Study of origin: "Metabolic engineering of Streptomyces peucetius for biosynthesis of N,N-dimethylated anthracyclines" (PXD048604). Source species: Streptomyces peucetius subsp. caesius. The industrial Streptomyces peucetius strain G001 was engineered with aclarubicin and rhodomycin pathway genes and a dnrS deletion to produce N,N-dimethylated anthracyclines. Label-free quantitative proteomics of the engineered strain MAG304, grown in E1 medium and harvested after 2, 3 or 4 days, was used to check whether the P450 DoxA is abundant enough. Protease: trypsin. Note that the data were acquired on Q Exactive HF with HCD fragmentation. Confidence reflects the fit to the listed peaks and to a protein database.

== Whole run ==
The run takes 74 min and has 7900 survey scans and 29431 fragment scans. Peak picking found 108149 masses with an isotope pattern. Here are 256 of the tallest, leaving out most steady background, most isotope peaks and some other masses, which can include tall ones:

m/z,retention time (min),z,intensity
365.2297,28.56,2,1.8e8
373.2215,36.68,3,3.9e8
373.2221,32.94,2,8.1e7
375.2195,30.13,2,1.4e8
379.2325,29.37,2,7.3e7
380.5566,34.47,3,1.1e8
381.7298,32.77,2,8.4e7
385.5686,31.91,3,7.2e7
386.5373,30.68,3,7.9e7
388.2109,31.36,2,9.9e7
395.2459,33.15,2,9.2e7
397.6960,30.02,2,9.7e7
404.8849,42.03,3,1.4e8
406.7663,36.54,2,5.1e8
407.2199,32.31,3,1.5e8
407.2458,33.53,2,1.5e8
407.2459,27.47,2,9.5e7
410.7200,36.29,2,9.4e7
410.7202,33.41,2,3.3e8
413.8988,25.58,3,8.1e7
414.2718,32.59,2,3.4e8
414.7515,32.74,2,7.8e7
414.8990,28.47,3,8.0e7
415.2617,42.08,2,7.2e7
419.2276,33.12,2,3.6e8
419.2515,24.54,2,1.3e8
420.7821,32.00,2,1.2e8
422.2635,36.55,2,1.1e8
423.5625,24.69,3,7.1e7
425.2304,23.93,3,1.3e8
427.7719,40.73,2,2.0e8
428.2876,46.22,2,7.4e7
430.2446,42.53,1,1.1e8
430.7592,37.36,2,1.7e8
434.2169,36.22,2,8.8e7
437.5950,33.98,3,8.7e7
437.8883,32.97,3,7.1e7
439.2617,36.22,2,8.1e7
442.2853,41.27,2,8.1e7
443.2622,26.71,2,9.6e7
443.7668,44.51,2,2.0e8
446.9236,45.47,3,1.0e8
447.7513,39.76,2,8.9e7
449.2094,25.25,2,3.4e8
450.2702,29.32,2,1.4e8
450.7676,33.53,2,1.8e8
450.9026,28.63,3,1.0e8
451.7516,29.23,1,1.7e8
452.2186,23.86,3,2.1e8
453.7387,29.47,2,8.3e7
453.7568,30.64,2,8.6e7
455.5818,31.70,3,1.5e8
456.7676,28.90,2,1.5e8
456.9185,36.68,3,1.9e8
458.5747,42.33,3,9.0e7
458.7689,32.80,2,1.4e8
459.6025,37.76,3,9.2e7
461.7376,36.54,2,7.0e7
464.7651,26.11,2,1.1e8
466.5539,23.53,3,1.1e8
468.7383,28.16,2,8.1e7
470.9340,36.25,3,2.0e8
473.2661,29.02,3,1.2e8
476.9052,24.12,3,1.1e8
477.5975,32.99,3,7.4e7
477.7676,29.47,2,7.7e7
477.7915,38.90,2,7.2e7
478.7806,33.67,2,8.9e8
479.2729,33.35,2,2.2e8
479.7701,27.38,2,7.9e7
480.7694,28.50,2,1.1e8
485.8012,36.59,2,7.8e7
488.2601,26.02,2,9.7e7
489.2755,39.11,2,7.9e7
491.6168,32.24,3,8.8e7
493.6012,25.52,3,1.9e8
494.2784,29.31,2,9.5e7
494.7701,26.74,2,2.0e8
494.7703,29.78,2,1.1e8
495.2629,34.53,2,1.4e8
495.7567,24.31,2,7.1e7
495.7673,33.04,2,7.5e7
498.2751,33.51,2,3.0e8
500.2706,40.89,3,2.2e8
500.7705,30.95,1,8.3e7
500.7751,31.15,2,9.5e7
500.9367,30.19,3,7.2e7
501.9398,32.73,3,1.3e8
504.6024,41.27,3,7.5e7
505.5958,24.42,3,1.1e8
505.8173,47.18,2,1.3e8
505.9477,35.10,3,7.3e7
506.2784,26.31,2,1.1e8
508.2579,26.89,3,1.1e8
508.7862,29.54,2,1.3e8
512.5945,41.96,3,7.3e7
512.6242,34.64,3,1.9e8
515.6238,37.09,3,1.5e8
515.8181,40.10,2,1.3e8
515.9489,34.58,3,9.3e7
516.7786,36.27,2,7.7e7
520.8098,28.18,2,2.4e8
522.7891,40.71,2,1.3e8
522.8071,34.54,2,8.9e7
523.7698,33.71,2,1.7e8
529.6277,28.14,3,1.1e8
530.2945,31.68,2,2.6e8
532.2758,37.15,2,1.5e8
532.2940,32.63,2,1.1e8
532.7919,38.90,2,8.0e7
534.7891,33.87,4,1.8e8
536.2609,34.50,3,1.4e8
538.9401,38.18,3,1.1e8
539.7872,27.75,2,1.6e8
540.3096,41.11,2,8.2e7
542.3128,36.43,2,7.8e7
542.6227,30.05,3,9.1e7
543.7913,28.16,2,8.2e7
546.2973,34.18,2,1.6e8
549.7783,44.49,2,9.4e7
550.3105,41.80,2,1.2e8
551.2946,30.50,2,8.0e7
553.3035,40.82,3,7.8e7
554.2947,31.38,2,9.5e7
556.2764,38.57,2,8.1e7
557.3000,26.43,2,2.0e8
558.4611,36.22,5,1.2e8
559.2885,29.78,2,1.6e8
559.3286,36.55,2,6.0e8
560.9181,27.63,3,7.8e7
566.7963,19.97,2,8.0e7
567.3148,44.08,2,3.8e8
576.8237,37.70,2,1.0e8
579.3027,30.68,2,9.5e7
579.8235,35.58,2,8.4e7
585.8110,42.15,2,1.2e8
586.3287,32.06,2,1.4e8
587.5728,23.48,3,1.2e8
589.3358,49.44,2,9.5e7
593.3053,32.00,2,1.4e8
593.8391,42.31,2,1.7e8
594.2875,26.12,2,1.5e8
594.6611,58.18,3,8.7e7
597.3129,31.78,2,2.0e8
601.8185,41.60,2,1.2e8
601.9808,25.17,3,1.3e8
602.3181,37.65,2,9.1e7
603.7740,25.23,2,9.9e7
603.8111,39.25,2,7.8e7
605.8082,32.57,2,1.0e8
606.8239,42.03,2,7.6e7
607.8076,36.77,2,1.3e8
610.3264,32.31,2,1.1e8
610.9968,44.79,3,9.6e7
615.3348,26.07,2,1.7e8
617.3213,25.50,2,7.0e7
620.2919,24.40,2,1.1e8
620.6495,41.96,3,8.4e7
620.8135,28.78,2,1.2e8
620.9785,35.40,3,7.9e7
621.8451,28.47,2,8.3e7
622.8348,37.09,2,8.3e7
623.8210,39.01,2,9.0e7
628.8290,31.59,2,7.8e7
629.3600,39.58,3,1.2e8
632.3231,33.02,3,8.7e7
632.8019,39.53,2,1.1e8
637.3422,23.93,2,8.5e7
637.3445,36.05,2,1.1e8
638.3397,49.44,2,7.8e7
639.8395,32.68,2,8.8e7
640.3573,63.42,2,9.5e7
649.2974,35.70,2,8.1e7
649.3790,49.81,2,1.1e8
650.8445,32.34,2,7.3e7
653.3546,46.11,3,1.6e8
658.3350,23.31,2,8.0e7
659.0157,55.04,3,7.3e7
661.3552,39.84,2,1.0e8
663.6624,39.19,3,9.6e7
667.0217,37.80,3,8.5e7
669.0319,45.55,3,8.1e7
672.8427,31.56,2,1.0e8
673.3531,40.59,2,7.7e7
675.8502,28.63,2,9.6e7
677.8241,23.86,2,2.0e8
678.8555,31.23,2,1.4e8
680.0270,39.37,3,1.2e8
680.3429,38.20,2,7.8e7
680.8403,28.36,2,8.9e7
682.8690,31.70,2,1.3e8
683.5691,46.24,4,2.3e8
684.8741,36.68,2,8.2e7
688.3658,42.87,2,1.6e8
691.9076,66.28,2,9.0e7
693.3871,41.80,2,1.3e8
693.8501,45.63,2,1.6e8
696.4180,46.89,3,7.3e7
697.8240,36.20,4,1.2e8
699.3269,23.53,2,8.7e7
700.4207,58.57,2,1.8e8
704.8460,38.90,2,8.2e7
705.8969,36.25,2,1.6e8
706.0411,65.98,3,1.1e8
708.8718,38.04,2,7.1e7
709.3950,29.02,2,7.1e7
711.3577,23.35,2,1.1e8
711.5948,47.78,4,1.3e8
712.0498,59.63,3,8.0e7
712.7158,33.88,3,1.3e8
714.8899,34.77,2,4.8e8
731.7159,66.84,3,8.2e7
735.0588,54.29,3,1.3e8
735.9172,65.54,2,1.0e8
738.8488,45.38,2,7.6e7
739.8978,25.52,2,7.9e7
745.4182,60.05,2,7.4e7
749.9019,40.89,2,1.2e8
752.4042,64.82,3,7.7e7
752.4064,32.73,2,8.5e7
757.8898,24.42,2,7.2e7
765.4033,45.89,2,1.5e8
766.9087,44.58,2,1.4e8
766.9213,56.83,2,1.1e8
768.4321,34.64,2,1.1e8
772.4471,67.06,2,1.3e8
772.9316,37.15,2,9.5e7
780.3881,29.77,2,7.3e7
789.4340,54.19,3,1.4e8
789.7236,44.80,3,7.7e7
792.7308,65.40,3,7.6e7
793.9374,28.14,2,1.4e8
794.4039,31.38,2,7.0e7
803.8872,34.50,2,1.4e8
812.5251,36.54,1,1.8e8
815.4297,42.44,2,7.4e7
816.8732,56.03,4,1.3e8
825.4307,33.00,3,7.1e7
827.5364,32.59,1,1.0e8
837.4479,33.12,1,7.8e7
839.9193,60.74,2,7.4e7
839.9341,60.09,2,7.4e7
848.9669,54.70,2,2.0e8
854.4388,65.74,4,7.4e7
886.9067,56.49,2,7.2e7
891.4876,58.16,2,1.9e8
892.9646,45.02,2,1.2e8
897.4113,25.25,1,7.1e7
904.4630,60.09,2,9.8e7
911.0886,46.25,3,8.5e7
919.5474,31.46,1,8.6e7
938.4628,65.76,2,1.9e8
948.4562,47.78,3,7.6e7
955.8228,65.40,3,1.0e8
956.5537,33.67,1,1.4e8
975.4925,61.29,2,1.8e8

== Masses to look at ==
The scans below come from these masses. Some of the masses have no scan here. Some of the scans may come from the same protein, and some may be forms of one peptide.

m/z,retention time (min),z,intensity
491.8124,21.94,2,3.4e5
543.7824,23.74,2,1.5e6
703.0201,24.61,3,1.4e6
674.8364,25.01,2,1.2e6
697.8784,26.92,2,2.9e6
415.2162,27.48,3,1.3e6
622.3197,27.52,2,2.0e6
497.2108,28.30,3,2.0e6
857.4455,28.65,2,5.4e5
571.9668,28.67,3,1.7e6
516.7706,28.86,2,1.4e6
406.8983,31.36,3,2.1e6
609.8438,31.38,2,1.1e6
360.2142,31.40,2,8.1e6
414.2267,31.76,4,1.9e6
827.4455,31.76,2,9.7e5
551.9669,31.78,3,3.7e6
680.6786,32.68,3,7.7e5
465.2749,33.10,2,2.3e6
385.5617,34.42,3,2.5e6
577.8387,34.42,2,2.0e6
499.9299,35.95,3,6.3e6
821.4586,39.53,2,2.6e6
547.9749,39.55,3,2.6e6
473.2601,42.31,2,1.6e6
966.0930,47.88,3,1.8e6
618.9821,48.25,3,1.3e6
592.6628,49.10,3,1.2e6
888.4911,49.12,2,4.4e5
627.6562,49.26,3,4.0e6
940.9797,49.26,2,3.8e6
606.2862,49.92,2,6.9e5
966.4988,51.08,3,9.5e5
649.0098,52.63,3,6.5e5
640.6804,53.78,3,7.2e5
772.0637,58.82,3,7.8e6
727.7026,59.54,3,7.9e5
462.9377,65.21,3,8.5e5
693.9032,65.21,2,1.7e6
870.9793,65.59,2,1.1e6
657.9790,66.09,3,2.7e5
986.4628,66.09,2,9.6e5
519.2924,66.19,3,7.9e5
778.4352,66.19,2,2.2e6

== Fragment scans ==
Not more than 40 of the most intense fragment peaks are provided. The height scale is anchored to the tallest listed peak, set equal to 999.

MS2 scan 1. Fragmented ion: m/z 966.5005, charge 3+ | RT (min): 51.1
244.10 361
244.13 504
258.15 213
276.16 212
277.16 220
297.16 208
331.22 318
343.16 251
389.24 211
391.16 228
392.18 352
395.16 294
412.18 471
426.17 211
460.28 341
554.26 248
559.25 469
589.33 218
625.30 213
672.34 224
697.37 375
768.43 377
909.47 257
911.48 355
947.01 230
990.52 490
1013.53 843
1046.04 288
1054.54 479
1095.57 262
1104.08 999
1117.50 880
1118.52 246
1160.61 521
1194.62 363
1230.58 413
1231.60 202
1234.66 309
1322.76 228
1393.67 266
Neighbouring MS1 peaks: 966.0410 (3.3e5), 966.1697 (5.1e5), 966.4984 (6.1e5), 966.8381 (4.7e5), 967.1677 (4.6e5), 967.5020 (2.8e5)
Sequences that fit:
1. SVGADFIVQSAGNDGRPIVPQAQEALEK with an M+1 precursor, probability 99%
From: ABC transporter permease (OGH68_14375, A0ABY6I8I8)
Assignments:
| m/z | ion |
|---|---|
| 244.13 | b3 |
| 258.15 | y2-H2O |
| 276.16 | y2 |
| 297.16 | b4-H2O |
| 389.24 | y3 |
| 391.16 | int. GADF |
| 412.18 | b5-H2O |
| 460.28 | y4 |
| 559.25 | b6-H2O |
| 589.33 | y5 |
| 672.34 | b7-H2O |
| 768.43 | y14++ |
| 911.48 | y17++ |
| 947.01 | y18++ |
| 990.52 | y19++ |
| 1013.53 | y9 |
| 1046.04 | b21-H2O++ |
| 1054.54 | y20++ |
| 1095.57 | y10-NH3 |
| 1104.08 | y21++ |
| 1160.61 | y22++ |
| 1322.76 | y12 |

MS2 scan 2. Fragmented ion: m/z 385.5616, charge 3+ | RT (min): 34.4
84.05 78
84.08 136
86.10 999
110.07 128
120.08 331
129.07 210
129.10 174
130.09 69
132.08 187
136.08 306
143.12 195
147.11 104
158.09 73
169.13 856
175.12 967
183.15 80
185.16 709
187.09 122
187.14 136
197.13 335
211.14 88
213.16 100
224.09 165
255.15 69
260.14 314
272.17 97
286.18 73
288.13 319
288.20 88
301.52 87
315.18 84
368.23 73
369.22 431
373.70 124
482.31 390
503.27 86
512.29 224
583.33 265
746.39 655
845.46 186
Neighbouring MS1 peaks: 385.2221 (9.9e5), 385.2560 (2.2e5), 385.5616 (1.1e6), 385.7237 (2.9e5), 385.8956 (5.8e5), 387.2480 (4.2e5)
Sequences that fit:
1. VIPVYASHLR, probability 99%
From: SpoIIE family protein phosphatase (OGH68_27190, A0ABY6ICR1)
Assignments:
| m/z | ion |
|---|---|
| 86.10 | imm. L/I |
| 110.07 | imm. H |
| 136.08 | imm. Y |
| 158.09 | y1-NH3 |
| 169.13 | int. PV-CO |
| 175.12 | y1 |
| 183.15 | int. IP-CO |
| 185.16 | a2 |
| 197.13 | int. PV |
| 211.14 | int. IP |
| 213.16 | b2 |
| 288.20 | y2 |
| 373.70 | y6++ |
| 512.29 | y4 |
| 583.33 | y5 |
| 746.39 | y6 |
| 845.46 | y7 |

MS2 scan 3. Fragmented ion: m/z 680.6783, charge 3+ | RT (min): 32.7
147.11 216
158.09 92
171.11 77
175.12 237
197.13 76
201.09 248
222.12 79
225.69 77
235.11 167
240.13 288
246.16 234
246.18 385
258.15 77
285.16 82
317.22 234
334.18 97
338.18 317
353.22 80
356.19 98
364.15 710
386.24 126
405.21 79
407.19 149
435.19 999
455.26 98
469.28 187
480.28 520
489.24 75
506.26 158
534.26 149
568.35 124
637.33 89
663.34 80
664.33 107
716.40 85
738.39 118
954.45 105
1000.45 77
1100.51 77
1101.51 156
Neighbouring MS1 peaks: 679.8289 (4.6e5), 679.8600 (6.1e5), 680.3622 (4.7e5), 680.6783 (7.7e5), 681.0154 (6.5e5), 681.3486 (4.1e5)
Sequences that fit: no peptide assigned

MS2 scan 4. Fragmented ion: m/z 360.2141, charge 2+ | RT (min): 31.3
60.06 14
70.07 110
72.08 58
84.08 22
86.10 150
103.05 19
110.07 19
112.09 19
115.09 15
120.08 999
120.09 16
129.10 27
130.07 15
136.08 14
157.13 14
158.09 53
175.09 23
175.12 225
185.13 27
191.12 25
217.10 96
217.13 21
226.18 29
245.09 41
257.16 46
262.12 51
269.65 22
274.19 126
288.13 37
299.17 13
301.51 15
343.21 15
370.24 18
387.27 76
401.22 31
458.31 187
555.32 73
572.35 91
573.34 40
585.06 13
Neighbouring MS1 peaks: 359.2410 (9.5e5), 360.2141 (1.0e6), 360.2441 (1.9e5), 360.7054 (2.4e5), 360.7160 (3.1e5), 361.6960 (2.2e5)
Sequences that fit:
1. GGFALVR, probability 70%
2. another sequence or form, probability 30%
From: S8 family serine peptidase (OGH68_29740, A0ABY6IE03), if the peptide is right
Assignments:
| m/z | ion |
|---|---|
| 72.08 | imm. V |
| 86.10 | imm. L/I |
| 112.09 | imm. R-NH3 |
| 120.08 | imm. F |
| 157.13 | int. AL-CO |
| 158.09 | y1-NH3 |
| 175.12 | y1 |
| 185.13 | int. AL |
| 257.16 | y2-NH3 |
| 262.12 | b3 |
| 274.19 | y2 |
| 370.24 | y3-NH3 |
| 387.27 | y3 |
| 458.31 | y4 |

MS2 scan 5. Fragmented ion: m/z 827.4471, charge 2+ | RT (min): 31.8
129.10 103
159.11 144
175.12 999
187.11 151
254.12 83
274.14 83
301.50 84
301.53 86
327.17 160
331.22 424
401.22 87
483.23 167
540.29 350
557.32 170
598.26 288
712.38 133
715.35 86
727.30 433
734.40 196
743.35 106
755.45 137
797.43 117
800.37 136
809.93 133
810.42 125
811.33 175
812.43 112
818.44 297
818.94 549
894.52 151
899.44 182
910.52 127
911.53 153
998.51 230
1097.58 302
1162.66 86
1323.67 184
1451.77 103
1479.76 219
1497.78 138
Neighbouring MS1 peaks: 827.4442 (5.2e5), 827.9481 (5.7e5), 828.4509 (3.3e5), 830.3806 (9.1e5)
Sequences that fit:
1. SVSAFGGHGVVVPERR, probability 99%
From: 23S rRNA (Guanosine(2251)-2'-O)-methyltransferase RlmB (rlmB, A0ABY6IAR7)
Assignments:
| m/z | ion |
|---|---|
| 159.11 | a2 |
| 175.12 | y1 |
| 187.11 | b2 |
| 274.14 | b3 |
| 327.17 | b4-H2O |
| 331.22 | y2 |
| 540.29 | y4-NH3 |
| 557.32 | y4 |
| 734.40 | y14++ |
| 743.35 | b8 |
| 755.45 | y6 |
| 800.37 | b9 |
| 818.44 | precursor-H2O++ |
| 818.94 | precursor-NH3++ |
| 894.52 | y8-NH3 |
| 899.44 | b10 |
| 911.53 | y8 |
| 998.51 | b11 |
| 1097.58 | b12 |
| 1162.66 | y11 |
| 1323.67 | b14 |
| 1479.76 | b15 |

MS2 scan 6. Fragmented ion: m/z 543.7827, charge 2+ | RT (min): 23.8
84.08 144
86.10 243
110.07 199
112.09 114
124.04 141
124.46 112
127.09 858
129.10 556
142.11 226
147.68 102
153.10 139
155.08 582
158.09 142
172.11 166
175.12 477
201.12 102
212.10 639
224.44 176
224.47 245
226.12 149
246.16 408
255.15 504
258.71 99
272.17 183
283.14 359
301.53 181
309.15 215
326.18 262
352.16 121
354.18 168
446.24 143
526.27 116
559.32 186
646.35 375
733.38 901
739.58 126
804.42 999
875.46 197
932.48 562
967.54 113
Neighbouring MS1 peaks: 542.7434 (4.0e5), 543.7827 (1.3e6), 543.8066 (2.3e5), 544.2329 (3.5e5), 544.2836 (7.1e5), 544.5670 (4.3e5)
Sequences that fit:
1. GPGAASSIAEAR, probability 99%
From: PBS lyase (OGH68_08030, A0ABY6I376)
Assignments:
| m/z | ion |
|---|---|
| 86.10 | imm. L/I |
| 112.09 | imm. R-NH3 |
| 127.09 | a2 |
| 155.08 | b2 |
| 158.09 | y1-NH3 |
| 175.12 | y1 |
| 201.12 | int. SI |
| 212.10 | b3 |
| 226.12 | int. PGA |
| 246.16 | y2 |
| 255.15 | a4 |
| 283.14 | b4 |
| 326.18 | a5 |
| 354.18 | b5 |
| 446.24 | y4 |
| 559.32 | y5 |
| 646.35 | y6 |
| 733.38 | y7 |
| 804.42 | y8 |
| 875.46 | y9 |
| 932.48 | y10 |

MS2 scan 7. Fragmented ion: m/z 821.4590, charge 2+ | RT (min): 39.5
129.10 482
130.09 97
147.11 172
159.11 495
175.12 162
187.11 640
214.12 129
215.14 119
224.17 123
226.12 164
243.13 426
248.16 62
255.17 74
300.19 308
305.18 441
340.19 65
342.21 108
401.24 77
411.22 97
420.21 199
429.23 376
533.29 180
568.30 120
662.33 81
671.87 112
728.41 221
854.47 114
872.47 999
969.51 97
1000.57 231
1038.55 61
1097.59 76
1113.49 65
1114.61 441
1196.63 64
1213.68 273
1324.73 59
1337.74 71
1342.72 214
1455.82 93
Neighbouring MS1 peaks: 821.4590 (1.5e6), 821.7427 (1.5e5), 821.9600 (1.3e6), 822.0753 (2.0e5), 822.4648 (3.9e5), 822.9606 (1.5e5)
Sequences that fit:
1. SVIEVNKPLEIDGTK, probability 99%
Assignments:
| m/z | ion |
|---|---|
| 129.10 | y1-H2O |
| 130.09 | y1-NH3 |
| 147.11 | y1 |
| 159.11 | a2 |
| 187.11 | b2 |
| 214.12 | int. VN |
| 215.14 | int. IE-CO |
| 243.13 | int. IE |
| 248.16 | y2 |
| 300.19 | b3 |
| 305.18 | y3 |
| 340.19 | int. PLE |
| 401.24 | a4 |
| 411.22 | b4-H2O |
| 420.21 | y4 |
| 429.23 | b4 |
| 533.29 | y5 |
| 568.30 | int. PLEID |
| 662.33 | y6 |
| 671.87 | y12++ |
| 728.41 | y13++ |
| 854.47 | y8-H2O |
| 872.47 | y8 |
| 1000.57 | y9 |
| 1097.59 | y10-NH3 |
| 1114.61 | y10 |
| 1213.68 | y11 |
| 1337.74 | b12 |
| 1342.72 | y12 |

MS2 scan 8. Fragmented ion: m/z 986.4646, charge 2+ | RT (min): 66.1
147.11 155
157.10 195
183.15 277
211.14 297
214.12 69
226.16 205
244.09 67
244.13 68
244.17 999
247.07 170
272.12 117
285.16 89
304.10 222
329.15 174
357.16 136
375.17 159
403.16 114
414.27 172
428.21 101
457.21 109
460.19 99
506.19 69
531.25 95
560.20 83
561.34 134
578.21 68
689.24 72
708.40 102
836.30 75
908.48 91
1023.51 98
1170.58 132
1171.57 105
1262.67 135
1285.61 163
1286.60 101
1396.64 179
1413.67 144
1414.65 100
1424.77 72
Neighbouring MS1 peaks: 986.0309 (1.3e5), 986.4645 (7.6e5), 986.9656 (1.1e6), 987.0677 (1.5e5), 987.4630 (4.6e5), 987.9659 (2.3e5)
Sequences that fit:
1. GVMDGVQDFDAEFFGIPK, probability 99%
Assignments:
| m/z | ion |
|---|---|
| 147.11 | y1 |
| 157.10 | b2 |
| 183.15 | int. IP-CO |
| 211.14 | int. IP |
| 226.16 | y2-H2O |
| 244.09 | int. QD |
| 244.17 | y2 |
| 247.07 | int. MD |
| 272.12 | int. DGV |
| 285.16 | int. GVQ |
| 304.10 | int. MDG |
| 375.17 | a4 |
| 403.16 | b4 |
| 414.27 | y4 |
| 460.19 | b5 |
| 506.19 | int. QDFD |
| 561.34 | y5 |
| 708.40 | y6 |
| 908.48 | y8 |
| 1023.51 | y9 |
| 1170.58 | y10 |
| 1285.61 | y11 |
| 1396.64 | y12-NH3 |
| 1413.67 | y12 |

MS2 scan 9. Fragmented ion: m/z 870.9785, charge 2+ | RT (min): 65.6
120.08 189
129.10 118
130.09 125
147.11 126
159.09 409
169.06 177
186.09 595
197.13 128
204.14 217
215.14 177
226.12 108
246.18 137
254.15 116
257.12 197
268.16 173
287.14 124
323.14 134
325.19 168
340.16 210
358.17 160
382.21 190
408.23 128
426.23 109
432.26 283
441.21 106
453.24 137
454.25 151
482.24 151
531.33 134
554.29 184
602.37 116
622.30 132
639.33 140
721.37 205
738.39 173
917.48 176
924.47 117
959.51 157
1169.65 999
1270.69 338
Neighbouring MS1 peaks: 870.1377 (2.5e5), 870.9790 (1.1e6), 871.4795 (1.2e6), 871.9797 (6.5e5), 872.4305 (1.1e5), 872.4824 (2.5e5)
Sequences that fit:
1. GQATLTPLGNWAVWVK, probability 99%
From: PBS lyase (OGH68_08030, A0ABY6I376)
Assignments:
| m/z | ion |
|---|---|
| 129.10 | y1-H2O |
| 130.09 | y1-NH3 |
| 147.11 | y1 |
| 159.09 | imm. W |
| 169.06 | b2-NH3 |
| 186.09 | b2 |
| 197.13 | int. TL-H2O |
| 215.14 | int. TL |
| 246.18 | y2 |
| 257.12 | b3 |
| 268.16 | int. PLG |
| 340.16 | b4-H2O |
| 358.17 | b4 |
| 382.21 | int. PLGN |
| 432.26 | y3 |
| 453.24 | b5-H2O |
| 531.33 | y4 |
| 554.29 | b6-H2O |
| 602.37 | y5 |
| 639.33 | int. PLGNWA |
| 959.51 | y8 |
| 1169.65 | y10 |
| 1270.69 | y11 |

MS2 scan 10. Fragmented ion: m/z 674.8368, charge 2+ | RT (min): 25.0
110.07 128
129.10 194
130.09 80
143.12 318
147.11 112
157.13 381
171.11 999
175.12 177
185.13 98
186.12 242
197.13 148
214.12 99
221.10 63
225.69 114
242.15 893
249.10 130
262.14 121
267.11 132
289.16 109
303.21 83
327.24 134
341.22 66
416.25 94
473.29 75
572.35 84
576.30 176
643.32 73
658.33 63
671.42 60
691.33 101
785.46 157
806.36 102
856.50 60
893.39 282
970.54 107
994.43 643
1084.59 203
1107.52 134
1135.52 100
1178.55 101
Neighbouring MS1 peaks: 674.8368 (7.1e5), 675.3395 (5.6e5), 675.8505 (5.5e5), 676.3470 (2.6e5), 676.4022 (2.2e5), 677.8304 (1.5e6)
Sequences that fit:
1. VAAITSDDTNVDK, probability 99%
From: ABC transporter permease (OGH68_14375, A0ABY6I8I8)
Assignments:
| m/z | ion |
|---|---|
| 129.10 | y1-H2O |
| 130.09 | y1-NH3 |
| 143.12 | a2 |
| 147.11 | y1 |
| 157.13 | int. AI-CO |
| 171.11 | b2 |
| 185.13 | int. AI |
| 186.12 | int. NV-CO |
| 214.12 | int. NV |
| 242.15 | b3 |
| 262.14 | y2 |
| 576.30 | y5 |
| 658.33 | b7 |
| 691.33 | y6 |
| 806.36 | y7 |
| 893.39 | y8 |
| 994.43 | y9 |
| 1107.52 | y10 |
| 1178.55 | y11 |

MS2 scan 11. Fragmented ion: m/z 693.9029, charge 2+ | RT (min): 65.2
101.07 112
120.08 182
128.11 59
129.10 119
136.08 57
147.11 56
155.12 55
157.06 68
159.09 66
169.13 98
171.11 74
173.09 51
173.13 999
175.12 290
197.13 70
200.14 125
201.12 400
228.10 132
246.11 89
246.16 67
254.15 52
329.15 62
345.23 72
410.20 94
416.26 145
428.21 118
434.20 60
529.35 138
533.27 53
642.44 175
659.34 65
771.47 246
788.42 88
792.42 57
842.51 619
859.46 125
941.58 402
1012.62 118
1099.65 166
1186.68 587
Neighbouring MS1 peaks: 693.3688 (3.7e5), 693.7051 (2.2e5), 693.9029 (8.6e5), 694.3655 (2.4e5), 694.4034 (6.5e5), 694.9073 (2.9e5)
Sequences that fit:
1. TVSSAVAELLAVAR, probability 99%
From: PBS lyase (OGH68_08030, A0ABY6I376)
Assignments:
| m/z | ion |
|---|---|
| 171.11 | int. AV |
| 173.13 | a2 |
| 175.12 | y1 |
| 201.12 | b2 |
| 228.10 | int. SSA-H2O |
| 246.11 | int. SSA |
| 246.16 | y2 |
| 345.23 | y3 |
| 416.26 | y4 |
| 428.21 | b5-H2O |
| 529.35 | y5 |
| 642.44 | y6 |
| 771.47 | y7 |
| 842.51 | y8 |
| 941.58 | y9 |
| 1012.62 | y10 |
| 1099.65 | y11 |
| 1186.68 | y12 |

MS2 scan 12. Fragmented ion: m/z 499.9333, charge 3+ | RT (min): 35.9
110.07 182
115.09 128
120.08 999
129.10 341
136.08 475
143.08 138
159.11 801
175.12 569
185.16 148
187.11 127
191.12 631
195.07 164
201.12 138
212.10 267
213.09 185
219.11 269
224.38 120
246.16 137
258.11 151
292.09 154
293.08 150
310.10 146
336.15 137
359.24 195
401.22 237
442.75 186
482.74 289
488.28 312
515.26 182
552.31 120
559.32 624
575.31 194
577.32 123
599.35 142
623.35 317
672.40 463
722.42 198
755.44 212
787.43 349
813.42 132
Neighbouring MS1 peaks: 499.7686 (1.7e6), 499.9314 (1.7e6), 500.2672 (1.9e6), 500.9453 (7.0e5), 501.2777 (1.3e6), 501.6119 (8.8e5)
Compared with scan 5, the neutral mass is about 156.10 Da lighter. Recurring here: scan 5's b2 and y1. Moved by the same mass: scan 5's y4 to 401.22 (y3 here), y6 to 599.35 (y5 here), y8 to 755.44 (y7 here).
Sequences that fit:
1. SVSAFGGHGVVVPER, probability 90%
From: 23S rRNA (Guanosine(2251)-2'-O)-methyltransferase RlmB (rlmB, A0ABY6IAR7)
Assignments:
| m/z | ion |
|---|---|
| 110.07 | imm. H |
| 120.08 | imm. F |
| 159.11 | a2 |
| 175.12 | y1 |
| 187.11 | b2 |
| 401.22 | y3 |
| 599.35 | y5 |
| 755.44 | y7 |

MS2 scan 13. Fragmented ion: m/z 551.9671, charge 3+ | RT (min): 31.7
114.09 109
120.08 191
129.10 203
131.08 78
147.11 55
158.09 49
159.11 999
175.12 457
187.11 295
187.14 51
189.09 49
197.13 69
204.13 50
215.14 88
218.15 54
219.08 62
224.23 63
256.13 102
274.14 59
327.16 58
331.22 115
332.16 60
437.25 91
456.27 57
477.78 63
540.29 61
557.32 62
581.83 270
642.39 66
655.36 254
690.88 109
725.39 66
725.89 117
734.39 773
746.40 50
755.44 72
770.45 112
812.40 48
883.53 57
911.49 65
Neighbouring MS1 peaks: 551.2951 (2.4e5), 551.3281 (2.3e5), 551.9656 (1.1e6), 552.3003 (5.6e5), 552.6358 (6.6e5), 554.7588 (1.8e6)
The same neutral mass as scan 5, at another charge and at about the same time. Recurring here: that scan's b2, b3, y1, y2, y4 and y14++.
Sequences that fit:
1. SVSAFGGHGVVVPERR, probability 99%
From: 23S rRNA (Guanosine(2251)-2'-O)-methyltransferase RlmB (rlmB, A0ABY6IAR7)
Assignments:
| m/z | ion |
|---|---|
| 120.08 | imm. F |
| 158.09 | y1-NH3 |
| 159.11 | a2 |
| 175.12 | y1 |
| 187.11 | b2 |
| 197.13 | int. VP |
| 256.13 | b3-H2O |
| 274.14 | b3 |
| 327.16 | b4-H2O |
| 331.22 | y2 |
| 456.27 | y8++ |
| 540.29 | y4-NH3 |
| 557.32 | y4 |
| 581.83 | y11++ |
| 655.36 | y12++ |
| 690.88 | y13++ |
| 725.39 | y14-H2O++ |
| 725.89 | y14-NH3++ |
| 734.39 | y14++ |

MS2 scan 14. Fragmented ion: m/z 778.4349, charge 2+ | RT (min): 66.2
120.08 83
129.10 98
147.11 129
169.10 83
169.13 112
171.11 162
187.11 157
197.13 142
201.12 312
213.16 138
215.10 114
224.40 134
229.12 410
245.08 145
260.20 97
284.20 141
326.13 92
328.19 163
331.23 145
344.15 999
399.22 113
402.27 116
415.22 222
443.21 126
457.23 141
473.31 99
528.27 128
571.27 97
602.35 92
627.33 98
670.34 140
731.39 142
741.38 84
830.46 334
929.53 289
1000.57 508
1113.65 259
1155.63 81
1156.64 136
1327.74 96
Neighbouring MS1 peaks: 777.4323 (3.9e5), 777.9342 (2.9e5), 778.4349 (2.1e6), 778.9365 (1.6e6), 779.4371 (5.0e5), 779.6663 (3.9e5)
Sequences that fit:
1. VEDVLAVVEEAAALK, probability 99%
Assignments:
| m/z | ion |
|---|---|
| 129.10 | y1-H2O |
| 147.11 | y1 |
| 171.11 | int. AV |
| 187.11 | int. DV-CO |
| 201.12 | a2 |
| 213.16 | int. VL |
| 215.10 | int. DV |
| 229.12 | b2 |
| 245.08 | int. ED |
| 260.20 | y2 |
| 284.20 | int. VLA |
| 326.13 | b3-H2O |
| 328.19 | int. DVL |
| 331.23 | y3 |
| 344.15 | b3 |
| 399.22 | int. DVLA |
| 402.27 | y4 |
| 415.22 | a4 |
| 443.21 | b4 |
| 457.23 | int. EDVL |
| 473.31 | y5 |
| 602.35 | y6 |
| 627.33 | b6 |
| 731.39 | y7 |
| 830.46 | y8 |
| 929.53 | y9 |
| 1000.57 | y10 |
| 1113.65 | y11 |
| 1327.74 | y13 |

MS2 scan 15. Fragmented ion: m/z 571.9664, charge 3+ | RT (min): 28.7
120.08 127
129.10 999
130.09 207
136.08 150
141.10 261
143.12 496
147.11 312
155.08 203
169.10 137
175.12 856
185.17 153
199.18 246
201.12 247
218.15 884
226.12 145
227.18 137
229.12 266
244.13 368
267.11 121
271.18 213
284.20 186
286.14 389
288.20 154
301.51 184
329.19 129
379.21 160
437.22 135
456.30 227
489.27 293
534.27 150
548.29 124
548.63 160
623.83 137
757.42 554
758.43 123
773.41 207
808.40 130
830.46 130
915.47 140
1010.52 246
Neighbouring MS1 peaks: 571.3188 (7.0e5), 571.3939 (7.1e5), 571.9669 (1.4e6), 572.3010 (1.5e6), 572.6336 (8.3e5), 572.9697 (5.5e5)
Sequences that fit:
1. APGIEHVTEYKGVDAK, probability 90%
From: ABC transporter permease (OGH68_14375, A0ABY6I8I8)
Assignments:
| m/z | ion |
|---|---|
| 129.10 | y1-H2O |
| 130.09 | y1-NH3 |
| 136.08 | imm. Y |
| 141.10 | a2 |
| 147.11 | y1 |
| 169.10 | b2 |
| 201.12 | y2-NH3 |
| 218.15 | y2 |
| 226.12 | b3 |
| 286.14 | int. VDA |
| 437.22 | int. GIEH |
| 489.27 | y5 |
| 534.27 | int. PGIEH |
| 548.29 | y15+++ |
| 548.63 | y15+++ iso1 |
| 623.83 | y11++ |
| 773.41 | y14++ |
| 1010.52 | y9 |

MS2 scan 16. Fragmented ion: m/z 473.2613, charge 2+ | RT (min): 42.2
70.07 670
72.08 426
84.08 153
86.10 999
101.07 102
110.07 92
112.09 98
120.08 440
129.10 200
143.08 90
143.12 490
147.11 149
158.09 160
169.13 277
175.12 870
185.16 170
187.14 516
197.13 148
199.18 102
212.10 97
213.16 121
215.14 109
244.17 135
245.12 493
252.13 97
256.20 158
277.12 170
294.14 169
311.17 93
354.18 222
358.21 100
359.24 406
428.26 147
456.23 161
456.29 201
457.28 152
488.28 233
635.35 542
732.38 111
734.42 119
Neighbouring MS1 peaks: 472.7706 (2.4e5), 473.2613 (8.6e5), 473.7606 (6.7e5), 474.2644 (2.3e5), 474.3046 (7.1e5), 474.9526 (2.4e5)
Sequences that fit:
1. NPVFEALR, probability 99%
From: 23S rRNA (Guanosine(2251)-2'-O)-methyltransferase RlmB (rlmB, A0ABY6IAR7)
Assignments:
| m/z | ion |
|---|---|
| 70.07 | imm. P |
| 72.08 | imm. V |
| 86.10 | imm. L/I |
| 112.09 | imm. R-NH3 |
| 120.08 | imm. F |
| 158.09 | y1-NH3 |
| 169.13 | int. PV-CO |
| 175.12 | y1 |
| 197.13 | int. PV |
| 212.10 | b2 |
| 277.12 | int. FE |
| 294.14 | b3-NH3 |
| 311.17 | b3 |
| 359.24 | y3 |
| 488.28 | y4 |
| 635.35 | y5 |
| 734.42 | y6 |

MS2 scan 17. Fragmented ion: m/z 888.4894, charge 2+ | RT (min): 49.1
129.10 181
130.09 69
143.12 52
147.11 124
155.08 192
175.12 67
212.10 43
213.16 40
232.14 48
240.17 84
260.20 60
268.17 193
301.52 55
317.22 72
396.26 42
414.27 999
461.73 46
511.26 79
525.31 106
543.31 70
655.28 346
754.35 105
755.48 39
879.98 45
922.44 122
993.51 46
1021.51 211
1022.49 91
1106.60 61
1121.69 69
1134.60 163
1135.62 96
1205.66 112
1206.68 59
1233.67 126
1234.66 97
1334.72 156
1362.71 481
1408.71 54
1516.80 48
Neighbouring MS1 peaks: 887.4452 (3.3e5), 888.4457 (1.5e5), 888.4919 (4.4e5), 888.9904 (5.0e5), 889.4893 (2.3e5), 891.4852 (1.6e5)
Sequences that fit:
1. RYYGDVPAVLVEPGIK, probability 99%
From: Type III pantothenate kinase (coaX, A0ABY6I9E4)
Assignments:
| m/z | ion |
|---|---|
| 129.10 | y1-H2O |
| 130.09 | y1-NH3 |
| 147.11 | y1 |
| 155.08 | int. PG |
| 213.16 | int. VL |
| 260.20 | y2 |
| 268.17 | int. VPA |
| 317.22 | y3 |
| 396.26 | y4-H2O |
| 414.27 | y4 |
| 461.73 | b8++ |
| 511.26 | b9++ |
| 525.31 | y5-H2O |
| 543.31 | y5 |
| 655.28 | b5 |
| 754.35 | b6 |
| 879.98 | precursor-NH3++ |
| 922.44 | b8 |
| 1021.51 | b9 |
| 1106.60 | a10 |
| 1121.69 | y11 |
| 1134.60 | b10 |
| 1233.67 | b11 |
| 1334.72 | a12 |
| 1362.71 | b12 |

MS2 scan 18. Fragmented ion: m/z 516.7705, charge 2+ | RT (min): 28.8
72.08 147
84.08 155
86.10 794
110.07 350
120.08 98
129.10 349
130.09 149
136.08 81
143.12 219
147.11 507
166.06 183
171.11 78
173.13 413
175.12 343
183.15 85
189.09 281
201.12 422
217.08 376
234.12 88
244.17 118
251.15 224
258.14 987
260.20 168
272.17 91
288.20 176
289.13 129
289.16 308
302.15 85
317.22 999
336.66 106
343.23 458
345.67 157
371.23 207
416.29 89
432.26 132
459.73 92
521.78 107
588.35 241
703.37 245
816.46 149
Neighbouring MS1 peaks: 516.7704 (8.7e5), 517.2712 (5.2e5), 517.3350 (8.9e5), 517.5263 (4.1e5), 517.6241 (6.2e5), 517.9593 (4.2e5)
Sequences that fit:
1. SEIDGVSAVR, probability 99%
Assignments:
| m/z | ion |
|---|---|
| 72.08 | imm. V |
| 86.10 | imm. L/I |
| 175.12 | y1 |
| 189.09 | a2 |
| 217.08 | b2 |
| 258.14 | int. VSA |
| 432.26 | y4 |
| 588.35 | y6 |
| 703.37 | y7 |
| 816.46 | y8 |

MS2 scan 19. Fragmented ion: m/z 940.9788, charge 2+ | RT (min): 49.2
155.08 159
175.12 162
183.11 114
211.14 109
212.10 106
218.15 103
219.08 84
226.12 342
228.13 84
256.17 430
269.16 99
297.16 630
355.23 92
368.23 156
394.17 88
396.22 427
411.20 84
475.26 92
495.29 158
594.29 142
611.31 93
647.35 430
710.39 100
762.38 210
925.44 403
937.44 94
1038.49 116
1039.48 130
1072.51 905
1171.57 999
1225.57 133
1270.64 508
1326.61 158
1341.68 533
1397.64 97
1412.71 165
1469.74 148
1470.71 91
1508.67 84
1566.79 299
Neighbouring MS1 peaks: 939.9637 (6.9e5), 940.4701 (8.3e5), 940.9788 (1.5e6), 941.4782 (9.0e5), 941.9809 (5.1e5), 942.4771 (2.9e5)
Sequences that fit:
1. VTNPGAAVVFYDTATAQR, probability 99%
From: ABC transporter permease (OGH68_14375, A0ABY6I8I8)
Assignments:
| m/z | ion |
|---|---|
| 155.08 | int. PG |
| 175.12 | y1 |
| 183.11 | b2-H2O |
| 212.10 | int. NP |
| 226.12 | int. PGA |
| 297.16 | b3-H2O |
| 396.22 | int. PGAAV |
| 475.26 | y4 |
| 495.29 | int. PGAAVV |
| 594.29 | b7-NH3 |
| 611.31 | b7 |
| 647.35 | y6 |
| 710.39 | b8 |
| 762.38 | y7 |
| 925.44 | y8 |
| 1072.51 | y9 |
| 1171.57 | y10 |
| 1270.64 | y11 |
| 1341.68 | y12 |
| 1412.71 | y13 |
| 1469.74 | y14 |
| 1566.79 | y15 |

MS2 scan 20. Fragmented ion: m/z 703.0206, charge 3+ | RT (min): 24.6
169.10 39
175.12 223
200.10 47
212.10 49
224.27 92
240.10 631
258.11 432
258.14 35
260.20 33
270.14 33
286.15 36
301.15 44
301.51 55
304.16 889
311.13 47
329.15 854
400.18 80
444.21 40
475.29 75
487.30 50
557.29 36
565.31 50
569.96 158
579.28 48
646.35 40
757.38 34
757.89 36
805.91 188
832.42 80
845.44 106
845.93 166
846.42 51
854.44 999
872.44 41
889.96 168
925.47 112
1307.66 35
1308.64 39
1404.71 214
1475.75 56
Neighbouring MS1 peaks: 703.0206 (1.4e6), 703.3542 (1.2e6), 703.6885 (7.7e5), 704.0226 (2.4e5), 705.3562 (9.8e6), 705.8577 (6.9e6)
Sequences that fit: no reliable match

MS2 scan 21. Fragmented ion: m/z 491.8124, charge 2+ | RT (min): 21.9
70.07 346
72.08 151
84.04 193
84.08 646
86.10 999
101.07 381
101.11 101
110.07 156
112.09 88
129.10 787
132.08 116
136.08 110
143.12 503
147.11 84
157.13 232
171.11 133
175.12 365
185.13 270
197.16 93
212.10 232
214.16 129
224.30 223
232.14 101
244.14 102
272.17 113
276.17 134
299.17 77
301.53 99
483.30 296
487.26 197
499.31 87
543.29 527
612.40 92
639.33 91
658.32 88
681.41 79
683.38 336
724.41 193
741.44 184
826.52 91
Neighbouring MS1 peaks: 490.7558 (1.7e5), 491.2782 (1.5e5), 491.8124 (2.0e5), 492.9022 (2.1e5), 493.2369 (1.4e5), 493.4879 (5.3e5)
Sequences that fit:
1. KIELARPR, probability 99%
From: Type III pantothenate kinase (coaX, A0ABY6I9E4)
Assignments:
| m/z | ion |
|---|---|
| 70.07 | imm. P |
| 84.04 | imm. E-H2O |
| 84.08 | imm. K-NH3 |
| 86.10 | imm. L/I |
| 101.11 | a1 |
| 112.09 | imm. R-NH3 |
| 175.12 | y1 |
| 272.17 | y2 |
| 483.30 | precursor-NH3++ |
| 499.31 | y4 |
| 612.40 | y5 |
| 724.41 | y6-NH3 |
| 741.44 | y6 |

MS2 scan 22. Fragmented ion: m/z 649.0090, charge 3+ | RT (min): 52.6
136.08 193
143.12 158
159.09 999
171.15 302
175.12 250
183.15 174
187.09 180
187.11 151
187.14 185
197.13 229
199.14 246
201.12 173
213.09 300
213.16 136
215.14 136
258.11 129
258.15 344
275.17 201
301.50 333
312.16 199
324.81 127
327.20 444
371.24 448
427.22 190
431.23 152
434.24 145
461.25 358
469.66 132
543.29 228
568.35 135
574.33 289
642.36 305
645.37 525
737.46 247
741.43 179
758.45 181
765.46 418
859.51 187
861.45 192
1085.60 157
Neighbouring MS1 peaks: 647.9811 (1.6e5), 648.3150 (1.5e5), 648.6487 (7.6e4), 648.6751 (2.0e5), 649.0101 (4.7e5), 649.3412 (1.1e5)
Sequences that fit:
1. VVQLQSGDEETLALWQK with an M+1 precursor, probability 99%
Assignments:
| m/z | ion |
|---|---|
| 159.09 | imm. W |
| 171.15 | a2 |
| 187.14 | int. TL-CO |
| 197.13 | int. TL-H2O |
| 199.14 | b2 |
| 215.14 | int. TL |
| 258.15 | y2-NH3 |
| 275.17 | y2 |
| 327.20 | b3 |
| 461.25 | y3 |
| 568.35 | b5 |
| 574.33 | y4 |
| 645.37 | y5 |
| 741.43 | y6-NH3 |
| 758.45 | y6 |
| 859.51 | y7 |

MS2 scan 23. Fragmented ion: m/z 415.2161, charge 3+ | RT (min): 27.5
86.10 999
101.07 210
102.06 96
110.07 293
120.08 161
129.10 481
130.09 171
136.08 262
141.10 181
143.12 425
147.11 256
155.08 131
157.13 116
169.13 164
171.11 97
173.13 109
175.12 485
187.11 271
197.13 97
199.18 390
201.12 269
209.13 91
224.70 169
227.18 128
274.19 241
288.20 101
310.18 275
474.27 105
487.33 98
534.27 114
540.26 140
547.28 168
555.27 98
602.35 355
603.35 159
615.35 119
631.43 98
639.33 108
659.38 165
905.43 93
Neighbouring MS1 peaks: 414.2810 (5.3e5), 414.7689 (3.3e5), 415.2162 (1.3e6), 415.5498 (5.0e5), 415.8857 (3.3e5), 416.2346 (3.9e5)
Sequences that fit:
1. APGIEHVTEYK, probability 99%
From: ABC transporter permease (OGH68_14375, A0ABY6I8I8)
Assignments:
| m/z | ion |
|---|---|
| 86.10 | imm. L/I |
| 102.06 | imm. E |
| 110.07 | imm. H |
| 129.10 | y1-H2O |
| 130.09 | y1-NH3 |
| 136.08 | imm. Y |
| 141.10 | a2 |
| 147.11 | y1 |
| 310.18 | y2 |
| 540.26 | y4 |
| 639.33 | y5 |
| 905.43 | y7 |

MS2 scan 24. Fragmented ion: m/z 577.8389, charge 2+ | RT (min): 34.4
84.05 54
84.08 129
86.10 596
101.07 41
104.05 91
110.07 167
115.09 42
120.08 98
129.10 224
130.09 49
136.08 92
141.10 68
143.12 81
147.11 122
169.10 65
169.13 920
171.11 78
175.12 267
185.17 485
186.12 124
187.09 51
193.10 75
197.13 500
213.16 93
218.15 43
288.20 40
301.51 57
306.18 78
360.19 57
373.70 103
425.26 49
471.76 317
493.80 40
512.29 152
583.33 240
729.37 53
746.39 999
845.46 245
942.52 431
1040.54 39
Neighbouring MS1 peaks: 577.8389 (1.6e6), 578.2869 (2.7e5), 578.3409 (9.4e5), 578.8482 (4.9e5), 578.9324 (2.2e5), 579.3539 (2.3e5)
Same neutral mass as scan 2, in a different charge state and at about the same time. Shared peaks include that scan's b2, y1, y2, y4, y5, y6, y6++ and y7.
Sequences that fit:
1. VIPVYASHLR, probability 99%
From: SpoIIE family protein phosphatase (OGH68_27190, A0ABY6ICR1)
Assignments:
| m/z | ion |
|---|---|
| 86.10 | imm. L/I |
| 110.07 | imm. H |
| 136.08 | imm. Y |
| 169.13 | int. PV-CO |
| 175.12 | y1 |
| 185.17 | a2 |
| 197.13 | int. PV |
| 213.16 | b2 |
| 288.20 | y2 |
| 360.19 | int. PVY |
| 373.70 | y6++ |
| 425.26 | y3 |
| 471.76 | y8++ |
| 512.29 | y4 |
| 583.33 | y5 |
| 729.37 | y6-NH3 |
| 746.39 | y6 |
| 845.46 | y7 |
| 942.52 | y8 |

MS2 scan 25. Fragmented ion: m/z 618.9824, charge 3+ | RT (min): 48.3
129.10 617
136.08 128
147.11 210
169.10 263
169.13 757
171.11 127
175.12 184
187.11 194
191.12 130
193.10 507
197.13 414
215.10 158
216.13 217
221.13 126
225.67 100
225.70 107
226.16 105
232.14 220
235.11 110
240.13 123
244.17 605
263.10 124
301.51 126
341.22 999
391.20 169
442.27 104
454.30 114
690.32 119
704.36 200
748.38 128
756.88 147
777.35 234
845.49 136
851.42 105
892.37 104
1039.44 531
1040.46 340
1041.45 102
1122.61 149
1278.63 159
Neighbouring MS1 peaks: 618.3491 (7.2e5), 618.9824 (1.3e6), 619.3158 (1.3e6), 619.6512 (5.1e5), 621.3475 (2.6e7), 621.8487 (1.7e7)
Sequences that fit:
1. VDFSKPAASTFDFTPPK, probability 99%
Assignments:
| m/z | ion |
|---|---|
| 129.10 | y1-H2O |
| 147.11 | y1 |
| 171.11 | y3++ |
| 187.11 | a2 |
| 215.10 | b2 |
| 226.16 | y2-H2O |
| 240.13 | int. PAA |
| 244.17 | y2 |
| 341.22 | y3 |
| 442.27 | y4 |
| 704.36 | y6 |
| 851.42 | y7 |
| 1278.63 | y12 |

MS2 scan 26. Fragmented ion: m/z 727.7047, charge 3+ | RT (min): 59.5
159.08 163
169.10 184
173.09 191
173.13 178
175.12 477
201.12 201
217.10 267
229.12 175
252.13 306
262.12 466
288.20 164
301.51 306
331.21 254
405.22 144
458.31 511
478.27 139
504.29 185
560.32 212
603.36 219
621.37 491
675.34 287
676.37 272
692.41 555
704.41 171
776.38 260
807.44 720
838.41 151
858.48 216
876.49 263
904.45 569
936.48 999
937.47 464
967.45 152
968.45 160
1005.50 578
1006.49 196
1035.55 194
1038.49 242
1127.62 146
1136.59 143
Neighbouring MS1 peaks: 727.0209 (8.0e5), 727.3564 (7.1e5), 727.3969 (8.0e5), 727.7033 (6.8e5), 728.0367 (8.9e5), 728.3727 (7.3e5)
Sequences that fit: no confident match

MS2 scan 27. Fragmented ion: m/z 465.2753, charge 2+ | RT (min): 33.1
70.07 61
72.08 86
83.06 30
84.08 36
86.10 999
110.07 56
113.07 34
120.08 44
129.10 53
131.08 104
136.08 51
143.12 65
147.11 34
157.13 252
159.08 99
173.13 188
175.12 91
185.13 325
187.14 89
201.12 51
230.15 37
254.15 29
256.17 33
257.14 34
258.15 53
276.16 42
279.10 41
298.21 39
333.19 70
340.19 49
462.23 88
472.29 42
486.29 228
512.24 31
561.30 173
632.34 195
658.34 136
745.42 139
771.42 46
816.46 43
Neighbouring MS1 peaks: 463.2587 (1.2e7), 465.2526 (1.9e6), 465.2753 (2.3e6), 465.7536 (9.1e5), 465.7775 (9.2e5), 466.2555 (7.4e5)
Sequences that fit:
1. IALAVESAR, probability 99%
From: SpoIIE family protein phosphatase (OGH68_27190, A0ABY6ICR1)
Assignments:
| m/z | ion |
|---|---|
| 72.08 | imm. V |
| 86.10 | imm. L/I |
| 131.08 | int. SA-CO |
| 157.13 | a2 |
| 159.08 | int. SA |
| 175.12 | y1 |
| 185.13 | b2 |
| 256.17 | int. ALA |
| 298.21 | b3 |
| 333.19 | y3 |
| 462.23 | y4 |
| 561.30 | y5 |
| 632.34 | y6 |
| 745.42 | y7 |
| 816.46 | y8 |

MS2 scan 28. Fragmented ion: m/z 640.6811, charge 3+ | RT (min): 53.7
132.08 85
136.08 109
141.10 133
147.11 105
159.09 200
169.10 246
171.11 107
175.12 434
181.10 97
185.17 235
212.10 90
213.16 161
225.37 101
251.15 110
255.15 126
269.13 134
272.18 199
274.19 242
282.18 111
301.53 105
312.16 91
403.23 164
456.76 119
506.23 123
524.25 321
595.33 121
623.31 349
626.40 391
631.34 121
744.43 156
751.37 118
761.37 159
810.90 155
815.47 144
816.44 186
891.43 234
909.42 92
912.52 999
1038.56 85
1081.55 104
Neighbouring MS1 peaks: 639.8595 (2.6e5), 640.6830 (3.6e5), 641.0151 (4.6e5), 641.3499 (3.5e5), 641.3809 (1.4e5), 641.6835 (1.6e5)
Sequences that fit:
1. HLDSAVQGTVPALLDEVR, probability 99%
From: PBS lyase (OGH68_08030, A0ABY6I376)
Assignments:
| m/z | ion |
|---|---|
| 141.10 | int. PA-CO |
| 169.10 | int. PA |
| 171.11 | int. AV |
| 175.12 | y1 |
| 251.15 | b2 |
| 274.19 | y2 |
| 282.18 | int. PAL |
| 312.16 | b6++ |
| 403.23 | y3 |
| 456.76 | y8++ |
| 506.23 | b5-H2O |
| 524.25 | b5 |
| 623.31 | b6 |
| 631.34 | y5 |
| 744.43 | y6 |
| 751.37 | b7 |
| 815.47 | y7 |
| 891.43 | b9-H2O |
| 912.52 | y8 |

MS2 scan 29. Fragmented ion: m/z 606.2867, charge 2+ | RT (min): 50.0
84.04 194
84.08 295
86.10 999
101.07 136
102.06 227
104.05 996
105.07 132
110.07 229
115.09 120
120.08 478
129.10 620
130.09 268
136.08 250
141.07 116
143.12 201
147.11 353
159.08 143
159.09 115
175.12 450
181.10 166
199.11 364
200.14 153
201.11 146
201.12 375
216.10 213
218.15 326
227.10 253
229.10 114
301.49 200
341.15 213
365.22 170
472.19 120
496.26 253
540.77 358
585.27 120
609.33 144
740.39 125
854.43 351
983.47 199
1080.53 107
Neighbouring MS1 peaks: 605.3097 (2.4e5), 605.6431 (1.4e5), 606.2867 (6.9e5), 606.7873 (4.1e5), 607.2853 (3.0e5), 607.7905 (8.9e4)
Sequences that fit:
1. MPENMIMFAK, probability 99%
From: ABC transporter permease (OGH68_14375, A0ABY6I8I8)
Assignments:
| m/z | ion |
|---|---|
| 84.04 | imm. E-H2O |
| 84.08 | imm. K-NH3 |
| 86.10 | imm. L/I |
| 102.06 | imm. E |
| 104.05 | imm. M |
| 120.08 | imm. F |
| 129.10 | y1-H2O |
| 130.09 | y1-NH3 |
| 147.11 | y1 |
| 199.11 | int. PE-CO |
| 200.14 | y2-H2O |
| 201.11 | a2 |
| 201.12 | y2-NH3 |
| 218.15 | y2 |
| 227.10 | int. PE |
| 229.10 | b2 |
| 341.15 | int. PEN |
| 365.22 | y3 |
| 472.19 | b4 |
| 496.26 | y4 |
| 540.77 | y9++ |
| 585.27 | int. PENMI |
| 609.33 | y5 |
| 740.39 | y6 |
| 854.43 | y7 |
| 983.47 | y8 |
| 1080.53 | y9 |

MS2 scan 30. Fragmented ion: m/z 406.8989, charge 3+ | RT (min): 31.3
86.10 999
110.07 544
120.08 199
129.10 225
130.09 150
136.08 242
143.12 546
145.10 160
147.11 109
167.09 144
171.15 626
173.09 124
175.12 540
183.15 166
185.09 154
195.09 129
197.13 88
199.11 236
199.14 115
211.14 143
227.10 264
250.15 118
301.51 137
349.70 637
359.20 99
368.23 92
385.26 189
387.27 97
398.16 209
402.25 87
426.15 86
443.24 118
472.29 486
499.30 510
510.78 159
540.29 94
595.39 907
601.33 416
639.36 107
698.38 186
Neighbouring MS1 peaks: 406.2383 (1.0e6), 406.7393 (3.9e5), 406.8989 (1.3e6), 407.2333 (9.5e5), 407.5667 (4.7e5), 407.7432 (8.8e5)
Sequences that fit:
1. VVC[Carbamidomethyl]AGHPLPLR, probability 90%
From: SpoIIE family protein phosphatase (OGH68_27190, A0ABY6ICR1)
Assignments:
| m/z | ion |
|---|---|
| 86.10 | imm. L/I |
| 110.07 | imm. H |
| 171.15 | a2 |
| 175.12 | y1 |
| 199.14 | b2 |
| 368.23 | y3-NH3 |
| 385.26 | y3 |
| 426.15 | int. C[Carbamidomethyl]AGH |
| 510.78 | y9++ |
| 595.39 | y5 |

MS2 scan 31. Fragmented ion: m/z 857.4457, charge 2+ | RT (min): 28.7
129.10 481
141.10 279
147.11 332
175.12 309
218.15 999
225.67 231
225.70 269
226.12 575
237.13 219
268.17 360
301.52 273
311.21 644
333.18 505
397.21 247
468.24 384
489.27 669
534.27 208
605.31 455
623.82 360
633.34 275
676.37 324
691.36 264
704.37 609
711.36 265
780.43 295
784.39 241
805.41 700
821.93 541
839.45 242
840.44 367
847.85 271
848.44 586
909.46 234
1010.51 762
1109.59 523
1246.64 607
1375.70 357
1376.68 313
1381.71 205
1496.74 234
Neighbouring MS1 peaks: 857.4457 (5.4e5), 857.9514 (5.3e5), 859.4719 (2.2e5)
Same neutral mass as scan 15, in a different charge state and at about the same time. The peaks in common include that scan's b3, y1, y2, y5, y9 and y11++.
Sequences that fit:
1. APGIEHVTEYKGVDAK, probability 99%
From: ABC transporter permease (OGH68_14375, A0ABY6I8I8)
Assignments:
| m/z | ion |
|---|---|
| 129.10 | y1-H2O |
| 141.10 | a2 |
| 147.11 | y1 |
| 218.15 | y2 |
| 226.12 | b3 |
| 237.13 | int. HV |
| 268.17 | int. PGI |
| 333.18 | y3 |
| 397.21 | int. PGIE |
| 468.24 | b5 |
| 489.27 | y5 |
| 534.27 | int. PGIEH |
| 605.31 | b6 |
| 623.82 | y11++ |
| 691.36 | b13++ |
| 704.37 | b7 |
| 780.43 | y7 |
| 784.39 | b15++ |
| 821.93 | y15++ |
| 848.44 | precursor-H2O++ |
| 909.46 | y8 |
| 1010.51 | y9 |
| 1109.59 | y10 |
| 1246.64 | y11 |
| 1381.71 | b13 |
| 1496.74 | b14 |

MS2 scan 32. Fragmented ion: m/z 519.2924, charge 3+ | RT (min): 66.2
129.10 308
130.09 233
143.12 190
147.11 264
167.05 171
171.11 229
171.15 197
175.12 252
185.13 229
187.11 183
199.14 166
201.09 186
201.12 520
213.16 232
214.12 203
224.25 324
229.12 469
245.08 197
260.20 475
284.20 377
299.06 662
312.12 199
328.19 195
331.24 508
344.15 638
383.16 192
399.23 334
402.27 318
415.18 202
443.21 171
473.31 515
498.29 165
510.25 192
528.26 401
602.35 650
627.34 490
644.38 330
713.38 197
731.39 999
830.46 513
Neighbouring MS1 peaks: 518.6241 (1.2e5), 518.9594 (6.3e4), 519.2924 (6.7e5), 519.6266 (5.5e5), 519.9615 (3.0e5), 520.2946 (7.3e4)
Same neutral mass as scan 14, at another charge and at about the same time. Recurring here: that scan's y1, y2, y3, y4, y5, y6, y7 and y8.
Sequences that fit:
1. VEDVLAVVEEAAALK, probability 99%
Assignments:
| m/z | ion |
|---|---|
| 129.10 | y1-H2O |
| 130.09 | y1-NH3 |
| 143.12 | int. AV-CO |
| 147.11 | y1 |
| 171.11 | int. AV |
| 171.15 | int. VV-CO |
| 185.13 | int. LA |
| 199.14 | int. VV |
| 201.09 | int. EA |
| 201.12 | a2 |
| 213.16 | int. VL |
| 214.12 | int. AAA |
| 229.12 | b2 |
| 245.08 | int. ED |
| 260.20 | y2 |
| 284.20 | int. VLA |
| 328.19 | int. DVL |
| 331.24 | y3 |
| 344.15 | b3 |
| 402.27 | y4 |
| 443.21 | b4 |
| 473.31 | y5 |
| 602.35 | y6 |
| 627.34 | b6 |
| 713.38 | y7-H2O |
| 731.39 | y7 |
| 830.46 | y8 |

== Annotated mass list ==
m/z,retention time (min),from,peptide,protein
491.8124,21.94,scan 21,KIELARPR,coaX
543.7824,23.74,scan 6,GPGAASSIAEAR,PBS lyase (A0ABY6I376)
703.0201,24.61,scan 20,not assigned,-
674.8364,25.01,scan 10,VAAITSDDTNVDK,ABC transporter permease (A0ABY6I8I8)
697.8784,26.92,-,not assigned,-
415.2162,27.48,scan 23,APGIEHVTEYK,ABC transporter permease (A0ABY6I8I8)
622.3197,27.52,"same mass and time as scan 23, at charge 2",APGIEHVTEYK,ABC transporter permease (A0ABY6I8I8)
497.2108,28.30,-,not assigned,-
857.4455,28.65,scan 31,APGIEHVTEYKGVDAK,ABC transporter permease (A0ABY6I8I8)
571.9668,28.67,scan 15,APGIEHVTEYKGVDAK,ABC transporter permease (A0ABY6I8I8)
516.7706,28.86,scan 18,SEIDGVSAVR,-
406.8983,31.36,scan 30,VVC[Carbamidomethyl]AGHPLPLR,SpoIIE family protein phosphatase (A0ABY6ICR1)
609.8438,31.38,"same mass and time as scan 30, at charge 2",VVC[Carbamidomethyl]AGHPLPLR,SpoIIE family protein phosphatase (A0ABY6ICR1)
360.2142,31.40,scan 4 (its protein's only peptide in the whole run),GGFALVR (uncertain),"S8 family serine peptidase (A0ABY6IE03), if the peptide is right (rests on one peptide)"
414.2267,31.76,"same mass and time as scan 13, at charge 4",SVSAFGGHGVVVPERR,rlmB
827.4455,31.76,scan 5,SVSAFGGHGVVVPERR,rlmB
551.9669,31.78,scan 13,SVSAFGGHGVVVPERR,rlmB
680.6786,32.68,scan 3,not assigned,-
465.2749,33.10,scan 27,IALAVESAR,SpoIIE family protein phosphatase (A0ABY6ICR1)
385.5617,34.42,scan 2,VIPVYASHLR,SpoIIE family protein phosphatase (A0ABY6ICR1)
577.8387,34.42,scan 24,VIPVYASHLR,SpoIIE family protein phosphatase (A0ABY6ICR1)
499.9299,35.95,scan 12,SVSAFGGHGVVVPER,rlmB
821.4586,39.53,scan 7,SVIEVNKPLEIDGTK,-
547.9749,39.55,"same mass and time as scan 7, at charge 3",SVIEVNKPLEIDGTK,-
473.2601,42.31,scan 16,NPVFEALR,rlmB
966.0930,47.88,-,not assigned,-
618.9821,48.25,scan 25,VDFSKPAASTFDFTPPK,-
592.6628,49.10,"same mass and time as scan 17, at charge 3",RYYGDVPAVLVEPGIK,coaX
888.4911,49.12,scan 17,RYYGDVPAVLVEPGIK,coaX
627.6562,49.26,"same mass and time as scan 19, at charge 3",VTNPGAAVVFYDTATAQR,ABC transporter permease (A0ABY6I8I8)
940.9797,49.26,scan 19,VTNPGAAVVFYDTATAQR,ABC transporter permease (A0ABY6I8I8)
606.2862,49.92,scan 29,MPENMIMFAK,ABC transporter permease (A0ABY6I8I8)
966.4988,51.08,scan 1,SVGADFIVQSAGNDGRPIVPQAQEALEK with an M+1 precursor,ABC transporter permease (A0ABY6I8I8)
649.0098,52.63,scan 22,VVQLQSGDEETLALWQK with an M+1 precursor,-
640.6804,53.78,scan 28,HLDSAVQGTVPALLDEVR,PBS lyase (A0ABY6I376)
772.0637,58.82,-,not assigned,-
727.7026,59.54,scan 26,not assigned,-
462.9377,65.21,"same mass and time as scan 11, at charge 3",TVSSAVAELLAVAR,PBS lyase (A0ABY6I376)
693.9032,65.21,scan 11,TVSSAVAELLAVAR,PBS lyase (A0ABY6I376)
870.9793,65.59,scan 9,GQATLTPLGNWAVWVK,PBS lyase (A0ABY6I376)
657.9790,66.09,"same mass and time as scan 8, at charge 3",GVMDGVQDFDAEFFGIPK,-
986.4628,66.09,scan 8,GVMDGVQDFDAEFFGIPK,-
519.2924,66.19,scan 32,VEDVLAVVEEAAALK,-
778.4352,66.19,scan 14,VEDVLAVVEEAAALK,-

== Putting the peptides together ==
- Scans 1, 10, 15, 19, 23, 29 and 31: 6 peptides of ABC transporter permease (OGH68_14375, A0ABY6I8I8). These scans cover residues 188-205, 529-572, 646-658 and 677-686 of its 858 residues.
- Scans 2, 24, 27 and 30: 3 peptides of SpoIIE family protein phosphatase (OGH68_27190, A0ABY6ICR1). These scans cover residues 243-252, 437-445 and 766-776 of its 884 residues.
- Scans 5, 12, 13 and 16: 3 peptides of 23S rRNA (Guanosine(2251)-2'-O)-methyltransferase RlmB (rlmB, A0ABY6IAR7). These scans cover residues 79-86 and 187-202 of its 316 residues.
- Scans 6, 9, 11 and 28: 4 peptides of PBS lyase (OGH68_08030, A0ABY6I376). These scans cover residues 45-56, 217-232, 278-291 and 376-393 of its 432 residues.
- Scans 17 and 21: 2 peptides of Type III pantothenate kinase (coaX, A0ABY6I9E4). These scans cover residues 83-98 and 175-182 of its 265 residues.